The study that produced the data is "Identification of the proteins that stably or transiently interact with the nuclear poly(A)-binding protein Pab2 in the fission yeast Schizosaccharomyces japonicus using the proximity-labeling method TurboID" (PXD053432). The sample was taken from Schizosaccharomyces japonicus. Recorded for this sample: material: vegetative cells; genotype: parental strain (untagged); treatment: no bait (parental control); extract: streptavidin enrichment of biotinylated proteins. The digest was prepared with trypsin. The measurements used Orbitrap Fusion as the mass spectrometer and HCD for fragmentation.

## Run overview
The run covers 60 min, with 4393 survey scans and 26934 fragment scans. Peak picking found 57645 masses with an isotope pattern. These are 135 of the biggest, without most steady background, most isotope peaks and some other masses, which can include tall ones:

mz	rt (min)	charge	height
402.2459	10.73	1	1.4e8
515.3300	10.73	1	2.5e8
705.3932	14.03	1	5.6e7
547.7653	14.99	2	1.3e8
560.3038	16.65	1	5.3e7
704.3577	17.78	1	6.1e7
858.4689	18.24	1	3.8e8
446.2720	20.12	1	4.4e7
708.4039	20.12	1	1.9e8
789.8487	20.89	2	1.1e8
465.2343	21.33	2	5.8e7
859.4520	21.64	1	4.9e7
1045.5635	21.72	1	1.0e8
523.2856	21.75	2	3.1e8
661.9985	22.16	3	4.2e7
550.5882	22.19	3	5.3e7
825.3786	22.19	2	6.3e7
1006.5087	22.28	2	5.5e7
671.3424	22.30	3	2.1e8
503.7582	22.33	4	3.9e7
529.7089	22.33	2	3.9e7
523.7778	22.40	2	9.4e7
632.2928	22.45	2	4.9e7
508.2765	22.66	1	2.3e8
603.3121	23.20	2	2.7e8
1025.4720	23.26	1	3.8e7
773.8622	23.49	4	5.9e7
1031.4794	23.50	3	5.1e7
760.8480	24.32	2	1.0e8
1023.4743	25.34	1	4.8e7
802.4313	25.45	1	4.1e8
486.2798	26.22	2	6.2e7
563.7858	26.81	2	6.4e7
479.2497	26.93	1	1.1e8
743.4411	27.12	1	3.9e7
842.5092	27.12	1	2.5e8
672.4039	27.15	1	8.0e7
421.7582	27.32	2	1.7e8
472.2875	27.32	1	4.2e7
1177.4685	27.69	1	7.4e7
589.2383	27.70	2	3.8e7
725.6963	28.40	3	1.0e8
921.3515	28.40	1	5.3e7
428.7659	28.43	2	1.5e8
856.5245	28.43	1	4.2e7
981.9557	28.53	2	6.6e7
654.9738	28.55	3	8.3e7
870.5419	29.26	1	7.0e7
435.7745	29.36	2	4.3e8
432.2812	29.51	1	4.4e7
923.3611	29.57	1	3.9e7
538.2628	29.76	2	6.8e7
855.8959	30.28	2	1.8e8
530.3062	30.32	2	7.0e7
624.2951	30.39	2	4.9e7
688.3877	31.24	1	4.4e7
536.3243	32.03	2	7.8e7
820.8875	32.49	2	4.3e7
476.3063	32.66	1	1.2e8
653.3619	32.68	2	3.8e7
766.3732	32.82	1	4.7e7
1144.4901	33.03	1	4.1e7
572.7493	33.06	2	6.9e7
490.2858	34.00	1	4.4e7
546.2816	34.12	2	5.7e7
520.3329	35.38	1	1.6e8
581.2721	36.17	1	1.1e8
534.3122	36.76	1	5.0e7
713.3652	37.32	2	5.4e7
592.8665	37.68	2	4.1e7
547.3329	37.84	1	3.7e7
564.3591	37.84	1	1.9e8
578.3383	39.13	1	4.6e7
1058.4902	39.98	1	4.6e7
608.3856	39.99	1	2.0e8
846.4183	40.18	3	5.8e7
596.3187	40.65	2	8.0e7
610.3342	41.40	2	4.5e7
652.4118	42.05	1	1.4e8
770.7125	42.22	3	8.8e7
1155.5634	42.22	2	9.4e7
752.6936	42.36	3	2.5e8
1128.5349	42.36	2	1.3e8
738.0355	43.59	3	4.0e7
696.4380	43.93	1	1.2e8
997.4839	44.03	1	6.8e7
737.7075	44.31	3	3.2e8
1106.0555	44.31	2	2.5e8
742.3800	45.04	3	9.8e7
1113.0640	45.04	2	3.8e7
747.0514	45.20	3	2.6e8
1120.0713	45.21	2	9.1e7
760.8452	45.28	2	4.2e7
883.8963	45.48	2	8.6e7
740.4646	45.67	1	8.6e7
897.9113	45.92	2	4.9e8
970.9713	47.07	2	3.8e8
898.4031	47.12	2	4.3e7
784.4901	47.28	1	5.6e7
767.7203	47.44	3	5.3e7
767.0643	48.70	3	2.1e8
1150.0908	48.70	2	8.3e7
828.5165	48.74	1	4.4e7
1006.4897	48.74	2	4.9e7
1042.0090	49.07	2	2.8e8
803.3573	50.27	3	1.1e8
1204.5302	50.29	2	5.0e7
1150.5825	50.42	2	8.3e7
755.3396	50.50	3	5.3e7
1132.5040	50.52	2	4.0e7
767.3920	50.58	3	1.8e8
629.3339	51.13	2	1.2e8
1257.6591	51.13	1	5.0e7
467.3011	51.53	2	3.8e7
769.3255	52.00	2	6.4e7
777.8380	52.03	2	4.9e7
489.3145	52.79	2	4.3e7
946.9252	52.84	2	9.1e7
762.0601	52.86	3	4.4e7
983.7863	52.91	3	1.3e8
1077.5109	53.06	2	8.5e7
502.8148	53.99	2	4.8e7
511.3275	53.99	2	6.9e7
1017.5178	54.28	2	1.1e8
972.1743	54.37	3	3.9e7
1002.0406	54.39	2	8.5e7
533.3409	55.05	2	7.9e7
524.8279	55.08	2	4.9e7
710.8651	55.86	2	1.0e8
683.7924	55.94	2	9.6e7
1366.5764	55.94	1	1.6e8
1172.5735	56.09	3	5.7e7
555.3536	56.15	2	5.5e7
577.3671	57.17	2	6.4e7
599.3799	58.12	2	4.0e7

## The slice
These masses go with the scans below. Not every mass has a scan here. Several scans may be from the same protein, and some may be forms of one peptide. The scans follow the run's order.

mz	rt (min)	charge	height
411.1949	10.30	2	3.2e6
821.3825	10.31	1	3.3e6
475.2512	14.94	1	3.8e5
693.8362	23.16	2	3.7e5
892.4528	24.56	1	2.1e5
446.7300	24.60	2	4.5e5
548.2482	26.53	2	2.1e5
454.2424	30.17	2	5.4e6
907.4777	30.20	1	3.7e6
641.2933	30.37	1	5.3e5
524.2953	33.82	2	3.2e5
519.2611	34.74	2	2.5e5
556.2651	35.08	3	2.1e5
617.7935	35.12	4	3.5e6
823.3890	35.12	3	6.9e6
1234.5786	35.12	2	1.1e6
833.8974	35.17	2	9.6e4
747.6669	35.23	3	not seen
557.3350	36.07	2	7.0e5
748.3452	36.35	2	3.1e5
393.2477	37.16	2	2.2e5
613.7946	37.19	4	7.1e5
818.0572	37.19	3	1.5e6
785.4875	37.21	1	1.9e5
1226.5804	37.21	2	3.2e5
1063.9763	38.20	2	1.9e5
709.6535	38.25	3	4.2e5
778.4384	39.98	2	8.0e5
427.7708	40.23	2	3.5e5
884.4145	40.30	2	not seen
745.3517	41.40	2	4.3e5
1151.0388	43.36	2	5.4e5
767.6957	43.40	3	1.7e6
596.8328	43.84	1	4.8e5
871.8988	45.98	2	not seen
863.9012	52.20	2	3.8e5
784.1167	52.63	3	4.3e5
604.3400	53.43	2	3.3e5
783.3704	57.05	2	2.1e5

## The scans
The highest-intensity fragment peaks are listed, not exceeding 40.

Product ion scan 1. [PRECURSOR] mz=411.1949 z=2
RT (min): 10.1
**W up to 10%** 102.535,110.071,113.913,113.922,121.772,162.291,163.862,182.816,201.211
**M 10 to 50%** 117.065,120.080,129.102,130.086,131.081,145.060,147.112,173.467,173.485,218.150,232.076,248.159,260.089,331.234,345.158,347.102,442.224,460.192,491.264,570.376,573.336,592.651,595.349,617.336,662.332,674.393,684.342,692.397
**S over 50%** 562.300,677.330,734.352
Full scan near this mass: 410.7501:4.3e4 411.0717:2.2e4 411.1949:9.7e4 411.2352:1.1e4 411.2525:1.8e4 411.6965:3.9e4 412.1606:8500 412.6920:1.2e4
Best candidate: SGDAC(cam)IAK - 99%
Fragment ions: 147.11: y(1), 218.15: y(2), 331.23: y(3), 491.26: y(4), 562.30: y(5), 677.33: y(6), 734.35: y(7), 145.06: b(2), 260.09: b(3), 129.10: y(1)-H2O, 130.09: y(1)-NH3, 117.07: a(2), 232.08: int. AC(cam), 345.16: int. AC(cam)I, 347.10: int. DAC(cam)

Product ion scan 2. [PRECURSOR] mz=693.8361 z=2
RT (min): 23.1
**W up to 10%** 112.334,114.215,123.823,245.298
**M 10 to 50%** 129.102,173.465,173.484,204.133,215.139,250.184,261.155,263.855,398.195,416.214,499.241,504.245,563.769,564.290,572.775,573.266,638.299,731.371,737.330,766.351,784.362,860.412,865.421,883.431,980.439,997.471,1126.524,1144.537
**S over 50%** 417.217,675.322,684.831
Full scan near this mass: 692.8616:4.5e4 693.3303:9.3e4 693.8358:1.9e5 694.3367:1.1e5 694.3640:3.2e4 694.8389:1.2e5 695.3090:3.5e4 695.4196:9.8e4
Best candidate: ELFHEQVNENK - 99%
Fragment ions: 261.16: y(2), 504.25: y(4), 731.37: y(6), 860.41: y(7), 1144.54: y(9), 572.78: y(9)++, 784.36: b(6), 883.43: b(7), 997.47: b(8), 499.24: b(8)++, 1126.52: b(9), 563.77: b(9)++, 129.10: y(1)-H2O, 638.30: b(5)-H2O, 766.35: b(6)-H2O, 865.42: b(7)-H2O, 980.44: b(8)-NH3, 215.14: a(2), 684.83: prec-H2O++

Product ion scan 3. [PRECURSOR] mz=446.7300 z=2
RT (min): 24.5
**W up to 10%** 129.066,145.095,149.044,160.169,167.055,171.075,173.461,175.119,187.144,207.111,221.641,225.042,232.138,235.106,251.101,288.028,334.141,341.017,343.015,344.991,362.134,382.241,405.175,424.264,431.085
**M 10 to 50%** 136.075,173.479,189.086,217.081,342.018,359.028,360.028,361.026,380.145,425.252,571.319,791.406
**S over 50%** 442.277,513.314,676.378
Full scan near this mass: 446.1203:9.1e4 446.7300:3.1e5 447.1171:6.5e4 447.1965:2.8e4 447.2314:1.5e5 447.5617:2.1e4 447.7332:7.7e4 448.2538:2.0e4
Best candidate: TDYAPLGR - 99%
Fragment ions: 175.12: y(1), 232.14: y(2), 442.28: y(4), 221.64: y(4)++, 513.31: y(5), 676.38: y(6), 791.41: y(7), 217.08: b(2), 380.15: b(3), 424.26: y(4)-H2O, 425.25: y(4)-NH3, 362.13: b(3)-H2O, 189.09: a(2), 207.11: int. YA-CO, 235.11: int. YA, 136.08: imm Y

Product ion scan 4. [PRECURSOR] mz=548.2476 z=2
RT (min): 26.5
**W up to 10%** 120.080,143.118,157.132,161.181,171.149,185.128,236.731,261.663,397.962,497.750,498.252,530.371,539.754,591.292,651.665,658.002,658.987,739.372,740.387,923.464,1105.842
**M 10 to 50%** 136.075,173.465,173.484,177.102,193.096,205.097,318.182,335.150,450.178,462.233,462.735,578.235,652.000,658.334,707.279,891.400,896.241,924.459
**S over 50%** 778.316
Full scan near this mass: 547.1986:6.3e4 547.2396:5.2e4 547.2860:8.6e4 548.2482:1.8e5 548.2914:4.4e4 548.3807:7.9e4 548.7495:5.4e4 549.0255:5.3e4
Best candidate: GFLAEQDC(cam)R - 99%
Fragment ions: 335.15: y(2), 450.18: y(3), 578.24: y(4), 707.28: y(5), 778.32: y(6), 891.40: y(7), 205.10: b(2), 318.18: b(3), 177.10: a(2), 157.13: int. LA-CO, 185.13: int. LA, 120.08: imm F

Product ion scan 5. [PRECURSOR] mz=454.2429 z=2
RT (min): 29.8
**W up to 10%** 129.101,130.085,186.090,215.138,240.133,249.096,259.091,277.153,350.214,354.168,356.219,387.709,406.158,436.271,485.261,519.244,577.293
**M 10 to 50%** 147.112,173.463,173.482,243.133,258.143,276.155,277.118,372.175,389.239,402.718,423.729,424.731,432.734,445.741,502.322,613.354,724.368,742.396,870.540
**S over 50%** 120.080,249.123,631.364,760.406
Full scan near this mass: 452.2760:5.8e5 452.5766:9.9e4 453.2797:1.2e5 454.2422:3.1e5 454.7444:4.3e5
Best candidate: FEELIEK - 99%
Fragment ions: 147.11: y(1), 276.16: y(2), 389.24: y(3), 502.32: y(4), 631.36: y(5), 760.41: y(6), 277.12: b(2), 406.16: b(3), 519.24: b(4), 129.10: y(1)-H2O, 130.09: y(1)-NH3, 258.14: y(2)-H2O, 613.35: y(5)-H2O, 742.40: y(6)-H2O, 249.12: a(2), 215.14: int. EL-CO, 243.13: int. EL, 259.09: int. EE, 356.22: int. ELI, 372.18: int. EEL, 485.26: int. EELI, 120.08: imm F

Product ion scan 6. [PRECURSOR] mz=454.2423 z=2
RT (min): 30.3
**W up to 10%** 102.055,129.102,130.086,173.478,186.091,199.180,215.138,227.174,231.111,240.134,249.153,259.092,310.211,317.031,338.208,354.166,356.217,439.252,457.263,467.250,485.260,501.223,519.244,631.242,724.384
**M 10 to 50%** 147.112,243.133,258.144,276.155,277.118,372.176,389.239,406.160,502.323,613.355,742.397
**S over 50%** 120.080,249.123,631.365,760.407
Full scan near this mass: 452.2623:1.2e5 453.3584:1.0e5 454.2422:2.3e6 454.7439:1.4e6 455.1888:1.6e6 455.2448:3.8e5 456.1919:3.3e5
The same precursor as scan 5. Shared peaks include scan 5's b(3), b(4), y(1), y(2), y(3), y(4), y(5) and y(6).
Best candidate: FEELIEK - 99%
Fragment ions: 147.11: y(1), 276.16: y(2), 389.24: y(3), 502.32: y(4), 631.37: y(5), 760.41: y(6), 277.12: b(2), 406.16: b(3), 519.24: b(4), 129.10: y(1)-H2O, 130.09: y(1)-NH3, 258.14: y(2)-H2O, 613.36: y(5)-H2O, 742.40: y(6)-H2O, 249.12: a(2), 199.18: int. LI-CO, 215.14: int. EL-CO, 227.17: int. LI, 243.13: int. EL, 259.09: int. EE, 338.21: int. ELI-H2O, 354.17: int. EEL-H2O, 356.22: int. ELI, 372.18: int. EEL, 485.26: int. EELI, 102.06: imm E, 120.08: imm F

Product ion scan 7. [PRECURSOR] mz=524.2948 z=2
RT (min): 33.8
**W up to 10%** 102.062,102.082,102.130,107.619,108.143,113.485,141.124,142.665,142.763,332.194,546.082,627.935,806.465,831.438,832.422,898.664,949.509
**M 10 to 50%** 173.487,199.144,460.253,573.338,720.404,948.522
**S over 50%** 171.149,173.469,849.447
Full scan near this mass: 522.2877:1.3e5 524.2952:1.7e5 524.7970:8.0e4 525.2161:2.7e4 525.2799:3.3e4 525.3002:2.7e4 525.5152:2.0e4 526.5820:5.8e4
Best candidate: VVEFLQANK - 99%
Fragment ions: 332.19: y(3), 460.25: y(4), 573.34: y(5), 720.40: y(6), 849.45: y(7), 948.52: y(8), 199.14: b(2), 831.44: y(7)-H2O, 832.42: y(7)-NH3, 171.15: a(2)

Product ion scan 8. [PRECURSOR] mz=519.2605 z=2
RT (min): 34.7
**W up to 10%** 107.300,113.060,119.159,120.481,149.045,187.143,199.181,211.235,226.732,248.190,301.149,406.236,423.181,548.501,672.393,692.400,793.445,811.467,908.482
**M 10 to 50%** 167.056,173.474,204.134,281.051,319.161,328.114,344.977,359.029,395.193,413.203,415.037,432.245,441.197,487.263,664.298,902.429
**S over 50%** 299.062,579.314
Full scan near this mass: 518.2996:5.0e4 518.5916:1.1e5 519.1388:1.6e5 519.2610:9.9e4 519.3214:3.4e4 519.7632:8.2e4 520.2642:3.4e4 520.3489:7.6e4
Best candidate: EDTIFLN(deam)GK - 99%
Fragment ions: 204.13: y(2), 319.16: y(3), 432.25: y(4), 579.31: y(5), 692.40: y(6), 793.45: y(7), 908.48: y(8), 301.15: y(3)-H2O, 328.11: b(3)-H2O, 441.20: b(4)-H2O

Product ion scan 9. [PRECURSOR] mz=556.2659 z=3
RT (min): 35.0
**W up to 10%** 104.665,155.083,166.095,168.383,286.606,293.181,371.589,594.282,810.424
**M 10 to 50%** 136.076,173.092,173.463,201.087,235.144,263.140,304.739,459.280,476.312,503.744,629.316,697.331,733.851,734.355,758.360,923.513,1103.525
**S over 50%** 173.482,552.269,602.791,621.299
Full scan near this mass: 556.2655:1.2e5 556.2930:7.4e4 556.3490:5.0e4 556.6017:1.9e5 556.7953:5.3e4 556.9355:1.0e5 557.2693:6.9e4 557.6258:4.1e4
Best candidate: AEYVTPTFHPEYGR - 90%
Fragment ions: 621.30: y(5), 758.36: y(6), 503.74: y(8)++, 1103.53: y(9), 552.27: y(9)++, 602.79: y(10)++, 733.85: y(12)++, 201.09: b(2), 594.28: y(10)-NH3++, 173.09: a(2), 235.14: int. YV-CO, 263.14: int. YV, 136.08: imm Y, 734.36: y(12)++ 13C

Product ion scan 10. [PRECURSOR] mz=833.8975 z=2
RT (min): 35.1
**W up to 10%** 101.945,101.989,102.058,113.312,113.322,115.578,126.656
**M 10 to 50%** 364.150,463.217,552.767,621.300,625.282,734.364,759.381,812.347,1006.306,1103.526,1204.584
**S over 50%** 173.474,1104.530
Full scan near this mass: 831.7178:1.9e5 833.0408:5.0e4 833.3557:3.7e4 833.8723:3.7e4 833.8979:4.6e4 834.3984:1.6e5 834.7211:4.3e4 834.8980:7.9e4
Best candidate: AEYVTPTFHPEYGR - 90%
Fragment ions: 621.30: y(5), 1103.53: y(9), 1204.58: y(10), 364.15: b(3), 463.22: b(4), 1104.53: y(9) 13C

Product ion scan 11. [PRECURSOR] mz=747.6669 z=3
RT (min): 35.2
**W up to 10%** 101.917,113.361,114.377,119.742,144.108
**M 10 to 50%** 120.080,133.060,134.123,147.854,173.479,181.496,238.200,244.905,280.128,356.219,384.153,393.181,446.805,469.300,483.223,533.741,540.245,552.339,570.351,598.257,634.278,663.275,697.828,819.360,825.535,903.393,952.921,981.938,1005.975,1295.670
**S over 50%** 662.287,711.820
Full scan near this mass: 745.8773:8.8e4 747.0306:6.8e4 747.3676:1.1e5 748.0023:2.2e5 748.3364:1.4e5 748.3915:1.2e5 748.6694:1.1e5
Best candidate: SVEM(ox)HHESLEAGVPGDNVGFN - 90%
Fragment ions: 133.06: y(1), 280.13: y(2), 819.36: y(8), 533.74: b(9)++, 598.26: b(10)++, 662.29: b(12)++, 711.82: b(13)++, 903.39: b(17)++, 952.92: b(18)++, 384.15: int. PGDN, 483.22: int. PGDNV, 540.25: int. PGDNVG, 120.08: imm F

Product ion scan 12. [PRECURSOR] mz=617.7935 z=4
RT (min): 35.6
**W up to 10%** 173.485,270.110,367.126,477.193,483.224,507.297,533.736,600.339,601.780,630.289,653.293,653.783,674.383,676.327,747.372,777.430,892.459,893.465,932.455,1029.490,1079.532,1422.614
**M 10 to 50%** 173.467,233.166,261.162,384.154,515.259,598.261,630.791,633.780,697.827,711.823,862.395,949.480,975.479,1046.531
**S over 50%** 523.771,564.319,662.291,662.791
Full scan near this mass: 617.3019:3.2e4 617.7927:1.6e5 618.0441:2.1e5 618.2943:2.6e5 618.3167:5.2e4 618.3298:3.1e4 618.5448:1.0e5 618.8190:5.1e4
Against scan 11, this peptide measures about 227.17 Da heavier. Recurring here: that scan's b(9)++, b(10)++, b(12)++ and b(13)++. Shifted by that mass: scan 11's y(2) to 507.30 (y(4) here), y(8) to 1046.53 (y(10) here).
Best candidate: SVEM(ox)HHESLEAGVPGDNVGFNVK - 98%
Fragment ions: 507.30: y(4), 564.32: y(5), 777.43: y(7), 892.46: y(8), 949.48: y(9), 1046.53: y(10), 523.77: y(10)++, 477.19: b(8)++, 533.74: b(9)++, 598.26: b(10)++, 633.78: b(11)++, 662.29: b(12)++, 711.82: b(13)++, 932.46: y(9)-NH3, 515.26: y(10)-NH3++, 270.11: int. PGD, 384.15: int. PGDN, 483.22: int. PGDNV, 662.79: b(12)++ 13C, 893.47: y(8) 13C

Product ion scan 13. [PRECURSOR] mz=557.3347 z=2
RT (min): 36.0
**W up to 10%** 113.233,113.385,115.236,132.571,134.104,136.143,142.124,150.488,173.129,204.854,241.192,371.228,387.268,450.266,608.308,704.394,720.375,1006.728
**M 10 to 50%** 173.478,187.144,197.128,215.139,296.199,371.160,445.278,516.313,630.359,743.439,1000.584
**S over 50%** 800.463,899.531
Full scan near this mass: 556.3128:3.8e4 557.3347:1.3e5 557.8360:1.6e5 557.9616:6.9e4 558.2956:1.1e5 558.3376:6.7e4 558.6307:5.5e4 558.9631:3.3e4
Best candidate: LTVPLSSIQR - 70%
Fragment ions: 800.46: y(7), 899.53: y(8), 450.27: y(8)++, 1000.58: y(9), 215.14: b(2), 197.13: b(2)-H2O, 296.20: b(3)-H2O, 187.14: a(2)

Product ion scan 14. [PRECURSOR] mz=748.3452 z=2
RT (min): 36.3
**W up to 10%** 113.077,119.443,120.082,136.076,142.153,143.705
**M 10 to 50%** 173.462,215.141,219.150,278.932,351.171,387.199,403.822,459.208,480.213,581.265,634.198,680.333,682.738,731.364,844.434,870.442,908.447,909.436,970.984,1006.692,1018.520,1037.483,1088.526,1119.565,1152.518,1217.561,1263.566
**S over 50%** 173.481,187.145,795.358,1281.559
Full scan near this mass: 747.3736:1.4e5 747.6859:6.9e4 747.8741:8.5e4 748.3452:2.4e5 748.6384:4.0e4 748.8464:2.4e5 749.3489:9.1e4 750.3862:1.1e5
Best candidate: TIEDELDVTEGM(ox)K - 99%
Fragment ions: 351.17: y(3), 480.21: y(4), 581.27: y(5), 680.33: y(6), 795.36: y(7), 908.45: y(8), 1037.48: y(9), 1152.52: y(10), 1281.56: y(11), 215.14: b(2), 459.21: b(4), 731.36: y(7)-CH4SO, 1217.56: y(11)-CH4SO, 1263.57: y(11)-H2O, 187.15: a(2)

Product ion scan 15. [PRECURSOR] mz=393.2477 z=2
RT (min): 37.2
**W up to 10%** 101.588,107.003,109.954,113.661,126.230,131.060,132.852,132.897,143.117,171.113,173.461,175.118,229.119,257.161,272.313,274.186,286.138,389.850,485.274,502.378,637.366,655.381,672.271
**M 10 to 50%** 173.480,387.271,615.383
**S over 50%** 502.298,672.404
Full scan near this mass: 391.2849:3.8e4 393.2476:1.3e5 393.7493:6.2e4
Best candidate: LGIDIVR - 99%
Fragment ions: 175.12: y(1), 274.19: y(2), 387.27: y(3), 502.30: y(4), 615.38: y(5), 672.40: y(6), 171.11: b(2), 257.16: y(2)-NH3, 485.27: y(4)-NH3, 655.38: y(6)-NH3, 143.12: a(2), 229.12: int. ID, 286.14: int. GID

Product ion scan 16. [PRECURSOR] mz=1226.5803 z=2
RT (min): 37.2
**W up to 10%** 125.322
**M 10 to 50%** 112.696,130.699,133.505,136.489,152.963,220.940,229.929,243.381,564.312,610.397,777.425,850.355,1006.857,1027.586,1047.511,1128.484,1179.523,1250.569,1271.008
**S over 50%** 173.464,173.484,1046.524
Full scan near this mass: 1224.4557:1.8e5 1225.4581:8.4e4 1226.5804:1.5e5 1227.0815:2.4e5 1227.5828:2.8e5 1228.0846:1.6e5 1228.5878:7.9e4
Relative to scan 12, this peptide measures about 16.00 Da lighter. The peaks in common include that scan's y(5), y(7) and y(10).
Best candidate: SVEMHHESLEAGVPGDNVGFNVK - 90%
Fragment ions: 564.31: y(5), 777.43: y(7), 1046.52: y(10), 850.36: b(7), 1179.52: b(10), 1250.57: b(11)

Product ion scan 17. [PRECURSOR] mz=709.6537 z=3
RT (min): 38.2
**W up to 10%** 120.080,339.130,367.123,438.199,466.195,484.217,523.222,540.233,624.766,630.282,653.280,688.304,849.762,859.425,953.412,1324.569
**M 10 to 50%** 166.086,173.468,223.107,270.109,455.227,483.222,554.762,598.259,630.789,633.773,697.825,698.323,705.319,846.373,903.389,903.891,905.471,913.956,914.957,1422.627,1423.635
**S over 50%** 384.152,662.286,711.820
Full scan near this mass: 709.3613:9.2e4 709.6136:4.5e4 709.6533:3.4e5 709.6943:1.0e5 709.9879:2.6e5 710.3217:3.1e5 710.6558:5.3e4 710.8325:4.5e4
Against scan 11, the neutral mass is about 114.04 Da lighter. The peaks in common include that scan's b(10)++, b(12)++, b(13)++ and b(17)++. Moved by the same mass: scan 11's y(2) to 166.09 (y(1) here), y(8) to 705.32 (y(7) here).
Best candidate: SVEM(ox)HHESLEAGVPGDNVGF - 90%
Fragment ions: 166.09: y(1), 223.11: y(2), 705.32: y(7), 598.26: b(10)++, 633.77: b(11)++, 662.29: b(12)++, 1422.63: b(13), 711.82: b(13)++, 846.37: b(16)++, 903.39: b(17)++, 624.77: b(11)-H2O++, 653.28: b(12)-H2O++, 270.11: int. PGD, 384.15: int. PGDN, 483.22: int. PGDNV, 120.08: imm F, 1423.64: b(13) 13C

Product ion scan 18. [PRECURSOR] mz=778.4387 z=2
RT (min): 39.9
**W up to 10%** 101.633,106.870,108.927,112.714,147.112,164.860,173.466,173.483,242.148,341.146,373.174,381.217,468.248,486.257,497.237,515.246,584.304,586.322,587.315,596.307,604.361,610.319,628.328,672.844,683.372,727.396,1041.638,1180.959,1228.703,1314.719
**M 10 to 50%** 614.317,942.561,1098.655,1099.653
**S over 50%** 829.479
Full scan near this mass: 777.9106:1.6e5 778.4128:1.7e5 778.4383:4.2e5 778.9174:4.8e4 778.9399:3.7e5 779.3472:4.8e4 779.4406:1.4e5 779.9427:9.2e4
Best candidate: AAVSEGVLPGAGTSLVK - 90%
Fragment ions: 147.11: y(1), 604.36: y(6), 829.48: y(9), 942.56: y(10), 1041.64: y(11), 1098.66: y(12), 1314.72: y(14), 242.15: b(3), 515.25: b(6), 614.32: b(7), 727.40: b(8), 497.24: b(6)-H2O, 596.31: b(7)-H2O, 586.32: a(7), 373.17: int. VSEG, 1099.65: y(12) 13C

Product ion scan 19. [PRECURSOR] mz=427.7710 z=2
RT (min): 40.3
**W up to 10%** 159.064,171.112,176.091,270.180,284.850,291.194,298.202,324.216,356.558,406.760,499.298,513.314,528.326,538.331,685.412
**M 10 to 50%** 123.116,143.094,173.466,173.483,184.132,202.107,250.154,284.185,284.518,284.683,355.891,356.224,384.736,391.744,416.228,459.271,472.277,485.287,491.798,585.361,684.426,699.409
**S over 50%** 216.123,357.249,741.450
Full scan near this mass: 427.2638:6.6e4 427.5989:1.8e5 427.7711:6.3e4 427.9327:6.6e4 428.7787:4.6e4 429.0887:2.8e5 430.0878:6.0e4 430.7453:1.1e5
Best candidate: IGVLDPLK - 99%
Fragment ions: 357.25: y(3), 472.28: y(4), 585.36: y(5), 684.43: y(6), 741.45: y(7), 171.11: b(2), 270.18: b(3)

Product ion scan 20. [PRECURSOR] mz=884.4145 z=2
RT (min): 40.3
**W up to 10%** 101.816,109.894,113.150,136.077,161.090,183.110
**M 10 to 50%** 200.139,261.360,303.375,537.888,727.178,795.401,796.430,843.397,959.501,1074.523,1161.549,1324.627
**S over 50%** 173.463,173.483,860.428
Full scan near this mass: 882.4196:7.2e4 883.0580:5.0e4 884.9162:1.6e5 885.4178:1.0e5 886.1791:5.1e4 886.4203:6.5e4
Best candidate: NLSEYSDVPLVM(ox)NDR - 90%
Fragment ions: 860.43: y(7), 959.50: y(8), 1074.52: y(9), 1161.55: y(10), 1324.63: y(11), 796.43: y(7)-CH4SO, 843.40: y(7)-NH3, 200.14: a(2), 136.08: imm Y

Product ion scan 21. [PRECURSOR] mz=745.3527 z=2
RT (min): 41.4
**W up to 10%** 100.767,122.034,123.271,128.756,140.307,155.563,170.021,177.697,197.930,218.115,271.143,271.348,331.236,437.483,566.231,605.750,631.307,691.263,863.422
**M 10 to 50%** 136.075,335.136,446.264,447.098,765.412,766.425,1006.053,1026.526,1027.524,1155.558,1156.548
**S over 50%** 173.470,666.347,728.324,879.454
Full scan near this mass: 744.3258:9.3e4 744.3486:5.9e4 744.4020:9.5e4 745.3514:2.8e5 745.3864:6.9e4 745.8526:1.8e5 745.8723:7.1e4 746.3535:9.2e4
Best candidate: YGNEFNVGYDIAK - 99%
Fragment ions: 331.24: y(3), 446.26: y(4), 666.35: y(6), 765.41: y(7), 879.45: y(8), 1026.53: y(9), 1155.56: y(10), 335.14: b(3), 271.14: int. NVG, 136.08: imm Y, 1027.52: y(9) 13C

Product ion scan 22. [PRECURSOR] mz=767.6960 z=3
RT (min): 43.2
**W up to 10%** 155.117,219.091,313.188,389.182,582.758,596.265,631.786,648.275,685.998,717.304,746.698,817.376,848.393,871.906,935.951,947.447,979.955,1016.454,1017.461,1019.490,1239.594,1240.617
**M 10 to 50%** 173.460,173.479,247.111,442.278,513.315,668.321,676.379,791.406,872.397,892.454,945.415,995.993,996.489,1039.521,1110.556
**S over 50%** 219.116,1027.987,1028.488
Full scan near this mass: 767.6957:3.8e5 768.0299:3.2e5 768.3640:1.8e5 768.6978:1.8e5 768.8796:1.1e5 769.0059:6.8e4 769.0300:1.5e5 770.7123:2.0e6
Against scan 3, this peptide measures about 1408.62 Da heavier. Recurring here: scan 3's y(4), y(5), y(6) and y(7).
Best candidate: M(ox)VPSKPM(ox)C(cam)VEAFTDYAPLGR - 99%
Fragment ions: 442.28: y(4), 513.32: y(5), 676.38: y(6), 791.41: y(7), 892.45: y(8), 1039.52: y(9), 1110.56: y(10), 1239.59: y(11), 871.91: y(15)++, 935.95: y(16)++, 1027.99: y(18)++, 247.11: b(2), 596.27: b(10)++, 631.79: b(11)++, 995.99: y(18)-CH4SO++, 219.12: a(2), 313.19: int. PSK, 717.30: int. PSKPM(ox)C(cam), 996.49: y(18)-CH4SO++ 13C, 1028.49: y(18)++ 13C

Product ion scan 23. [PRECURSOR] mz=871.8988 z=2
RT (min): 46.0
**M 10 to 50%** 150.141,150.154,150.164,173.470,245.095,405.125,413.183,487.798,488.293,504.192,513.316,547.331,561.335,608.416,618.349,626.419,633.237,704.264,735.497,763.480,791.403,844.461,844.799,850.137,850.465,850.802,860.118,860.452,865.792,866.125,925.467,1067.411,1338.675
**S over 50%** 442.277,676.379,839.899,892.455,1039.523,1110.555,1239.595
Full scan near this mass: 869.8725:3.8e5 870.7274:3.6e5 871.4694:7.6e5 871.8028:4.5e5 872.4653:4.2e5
Relative to scan 22, the neutral mass is about 558.28 Da lighter. Recurring here: that scan's y(4), y(5), y(6), y(7), y(8), y(9), y(10) and y(11).
Best candidate: PM(ox)C(cam)VEAFTDYAPLGR - 99%
Fragment ions: 442.28: y(4), 513.32: y(5), 676.38: y(6), 791.40: y(7), 892.46: y(8), 1039.52: y(9), 1110.56: y(10), 1239.60: y(11), 1338.68: y(12), 245.10: b(2), 405.13: b(3), 504.19: b(4), 633.24: b(5), 704.26: b(6), 1067.41: b(9), 839.90: prec-CH4SO++

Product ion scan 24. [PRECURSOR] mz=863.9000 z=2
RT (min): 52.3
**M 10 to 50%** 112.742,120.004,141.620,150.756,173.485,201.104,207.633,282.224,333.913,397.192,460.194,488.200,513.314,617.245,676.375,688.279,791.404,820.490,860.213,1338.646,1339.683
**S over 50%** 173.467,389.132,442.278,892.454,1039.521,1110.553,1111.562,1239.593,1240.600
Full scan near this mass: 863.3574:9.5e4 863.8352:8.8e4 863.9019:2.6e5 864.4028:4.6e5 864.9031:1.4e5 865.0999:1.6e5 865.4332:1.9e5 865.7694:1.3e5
Compared with scan 23, the neutral mass is about 16.00 Da lighter. The peaks in common include that scan's y(4), y(5), y(6), y(7), y(8), y(9), y(10) and y(11). Shifted by that mass: scan 23's b(3) to 389.13, b(4) to 488.20, b(5) to 617.25, b(6) to 688.28.
Best candidate: PMC(cam)VEAFTDYAPLGR - 99%
Fragment ions: 442.28: y(4), 513.31: y(5), 676.38: y(6), 791.40: y(7), 892.45: y(8), 1039.52: y(9), 1110.55: y(10), 1239.59: y(11), 389.13: b(3), 488.20: b(4), 617.25: b(5), 688.28: b(6), 201.10: a(2), 1111.56: y(10) 13C, 1240.60: y(11) 13C

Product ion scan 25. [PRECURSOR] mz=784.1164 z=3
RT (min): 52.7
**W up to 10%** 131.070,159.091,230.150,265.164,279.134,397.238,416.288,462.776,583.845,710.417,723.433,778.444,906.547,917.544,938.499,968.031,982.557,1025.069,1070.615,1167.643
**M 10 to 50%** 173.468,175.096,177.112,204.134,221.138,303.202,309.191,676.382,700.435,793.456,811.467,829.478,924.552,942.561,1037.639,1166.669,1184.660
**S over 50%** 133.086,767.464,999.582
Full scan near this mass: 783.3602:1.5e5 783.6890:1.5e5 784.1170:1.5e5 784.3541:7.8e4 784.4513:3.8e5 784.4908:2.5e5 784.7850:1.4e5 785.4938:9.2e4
Best candidate: AITKPAQTILENAGLEGNLIVGK - 99%
Fragment ions: 204.13: y(2), 303.20: y(3), 416.29: y(4), 700.44: y(7), 829.48: y(8), 942.56: y(9), 999.58: y(10), 1070.62: y(11), 1184.66: y(12), 710.42: b(7), 811.47: b(8), 924.55: b(9), 462.78: b(9)++, 1037.64: b(10), 1166.67: b(11), 583.85: b(11)++, 676.38: b(13)++, 968.03: b(19)++, 982.56: y(10)-NH3, 1167.64: y(12)-NH3, 793.46: b(8)-H2O, 906.55: b(9)-H2O, 778.44: prec-NH3+++, 230.15: int. TK

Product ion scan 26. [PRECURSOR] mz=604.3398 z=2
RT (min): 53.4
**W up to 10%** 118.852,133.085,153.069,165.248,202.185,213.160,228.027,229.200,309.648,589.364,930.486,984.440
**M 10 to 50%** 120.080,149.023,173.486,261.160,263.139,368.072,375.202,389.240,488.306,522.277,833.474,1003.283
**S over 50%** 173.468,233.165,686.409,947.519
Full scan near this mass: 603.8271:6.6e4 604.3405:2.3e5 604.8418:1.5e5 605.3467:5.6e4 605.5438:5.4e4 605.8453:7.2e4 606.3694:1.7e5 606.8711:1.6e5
Best candidate: FLNFPTVLEK - 99%
Fragment ions: 389.24: y(3), 488.31: y(4), 589.36: y(5), 686.41: y(6), 833.47: y(7), 947.52: y(8), 261.16: b(2), 375.20: b(3), 522.28: b(4), 930.49: y(8)-NH3, 233.17: a(2), 213.16: int. VL, 120.08: imm F

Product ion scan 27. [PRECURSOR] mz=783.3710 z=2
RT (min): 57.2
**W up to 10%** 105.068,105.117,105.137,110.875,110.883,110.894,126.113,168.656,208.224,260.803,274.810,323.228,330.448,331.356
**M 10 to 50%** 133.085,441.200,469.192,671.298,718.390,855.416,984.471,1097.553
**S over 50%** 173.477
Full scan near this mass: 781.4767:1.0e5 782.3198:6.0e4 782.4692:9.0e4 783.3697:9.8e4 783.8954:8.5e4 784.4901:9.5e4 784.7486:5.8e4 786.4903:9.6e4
Best candidate: (pyro)-QEDILEALEEHEK - 90%
Fragment ions: 671.30: y(5), 855.42: y(7), 984.47: y(8), 1097.55: y(9), 469.19: b(4), 441.20: a(4)

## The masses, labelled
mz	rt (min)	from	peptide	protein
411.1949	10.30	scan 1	SGDAC(cam)IAK	tef101
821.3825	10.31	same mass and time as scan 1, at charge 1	SGDAC(cam)IAK	tef101
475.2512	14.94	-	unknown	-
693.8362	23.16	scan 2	ELFHEQVNENK	gcs1
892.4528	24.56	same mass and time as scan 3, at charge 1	TDYAPLGR	tef101
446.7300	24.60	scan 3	TDYAPLGR	tef101
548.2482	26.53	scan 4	GFLAEQDC(cam)R	gcs1
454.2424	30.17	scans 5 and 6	FEELIEK	tef101
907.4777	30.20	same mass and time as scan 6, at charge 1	FEELIEK	tef101
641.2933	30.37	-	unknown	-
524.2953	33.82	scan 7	VVEFLQANK	mcp60
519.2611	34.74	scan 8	EDTIFLN(deam)GK	mcp60
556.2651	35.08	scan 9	AEYVTPTFHPEYGR	gcs1
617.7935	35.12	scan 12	SVEM(ox)HHESLEAGVPGDNVGFNVK	tef101
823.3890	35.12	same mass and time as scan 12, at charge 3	SVEM(ox)HHESLEAGVPGDNVGFNVK	tef101
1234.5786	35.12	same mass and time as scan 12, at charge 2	SVEM(ox)HHESLEAGVPGDNVGFNVK	tef101
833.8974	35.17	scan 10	AEYVTPTFHPEYGR	gcs1
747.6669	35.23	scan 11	SVEM(ox)HHESLEAGVPGDNVGFN	tef101
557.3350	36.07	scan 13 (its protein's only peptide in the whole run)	LTVPLSSIQR (uncertain)	pan1, if the peptide is right (rests on one peptide)
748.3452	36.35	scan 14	TIEDELDVTEGM(ox)K	mcp60
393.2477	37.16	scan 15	LGIDIVR	mcp60
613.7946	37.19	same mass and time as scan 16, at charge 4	SVEMHHESLEAGVPGDNVGFNVK	tef101
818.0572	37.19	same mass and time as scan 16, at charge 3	SVEMHHESLEAGVPGDNVGFNVK	tef101
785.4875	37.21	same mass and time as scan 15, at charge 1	LGIDIVR	mcp60
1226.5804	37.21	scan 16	SVEMHHESLEAGVPGDNVGFNVK	tef101
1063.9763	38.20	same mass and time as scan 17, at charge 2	SVEM(ox)HHESLEAGVPGDNVGF	tef101
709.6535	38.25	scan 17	SVEM(ox)HHESLEAGVPGDNVGF	tef101
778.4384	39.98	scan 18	AAVSEGVLPGAGTSLVK	mcp60
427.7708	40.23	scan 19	IGVLDPLK	mcp60
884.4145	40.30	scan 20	NLSEYSDVPLVM(ox)NDR	gcs1
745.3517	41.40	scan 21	YGNEFNVGYDIAK	mcp60
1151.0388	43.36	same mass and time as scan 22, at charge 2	M(ox)VPSKPM(ox)C(cam)VEAFTDYAPLGR	tef101
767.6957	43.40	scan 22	M(ox)VPSKPM(ox)C(cam)VEAFTDYAPLGR	tef101
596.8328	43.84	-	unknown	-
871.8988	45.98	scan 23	PM(ox)C(cam)VEAFTDYAPLGR	tef101
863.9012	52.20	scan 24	PMC(cam)VEAFTDYAPLGR	tef101
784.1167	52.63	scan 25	AITKPAQTILENAGLEGNLIVGK	mcp60
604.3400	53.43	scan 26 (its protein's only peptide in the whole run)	FLNFPTVLEK	get3 (rests on one peptide)
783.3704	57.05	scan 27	(pyro)-QEDILEALEEHEK	gcs1

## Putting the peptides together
- Scans 1, 3, 5, 6, 11, 12, 16, 17, 22, 23 and 24: 8 peptides of Elongation factor 1-alpha (tef101, B6K628). These scans cover residues 289-311, 370-376 and 394-421 of its 459 residues.
- Scans 2, 4, 9, 10, 20 and 27: 5 peptides of Glutamate--cysteine ligase (gcs1, B6JX60). These scans cover residues 71-83, 110-120, 130-143, 338-346 and 383-397 of its 660 residues.
- Scans 7, 8, 14, 15, 18, 19, 21 and 25: 8 peptides of Hsp60-like protein (mcp60, B6JVZ9). These scans cover residues 159-167, 214-226, 360-368, 438-454, 471-477, 479-501, 506-518 and 527-534 of its 579 residues.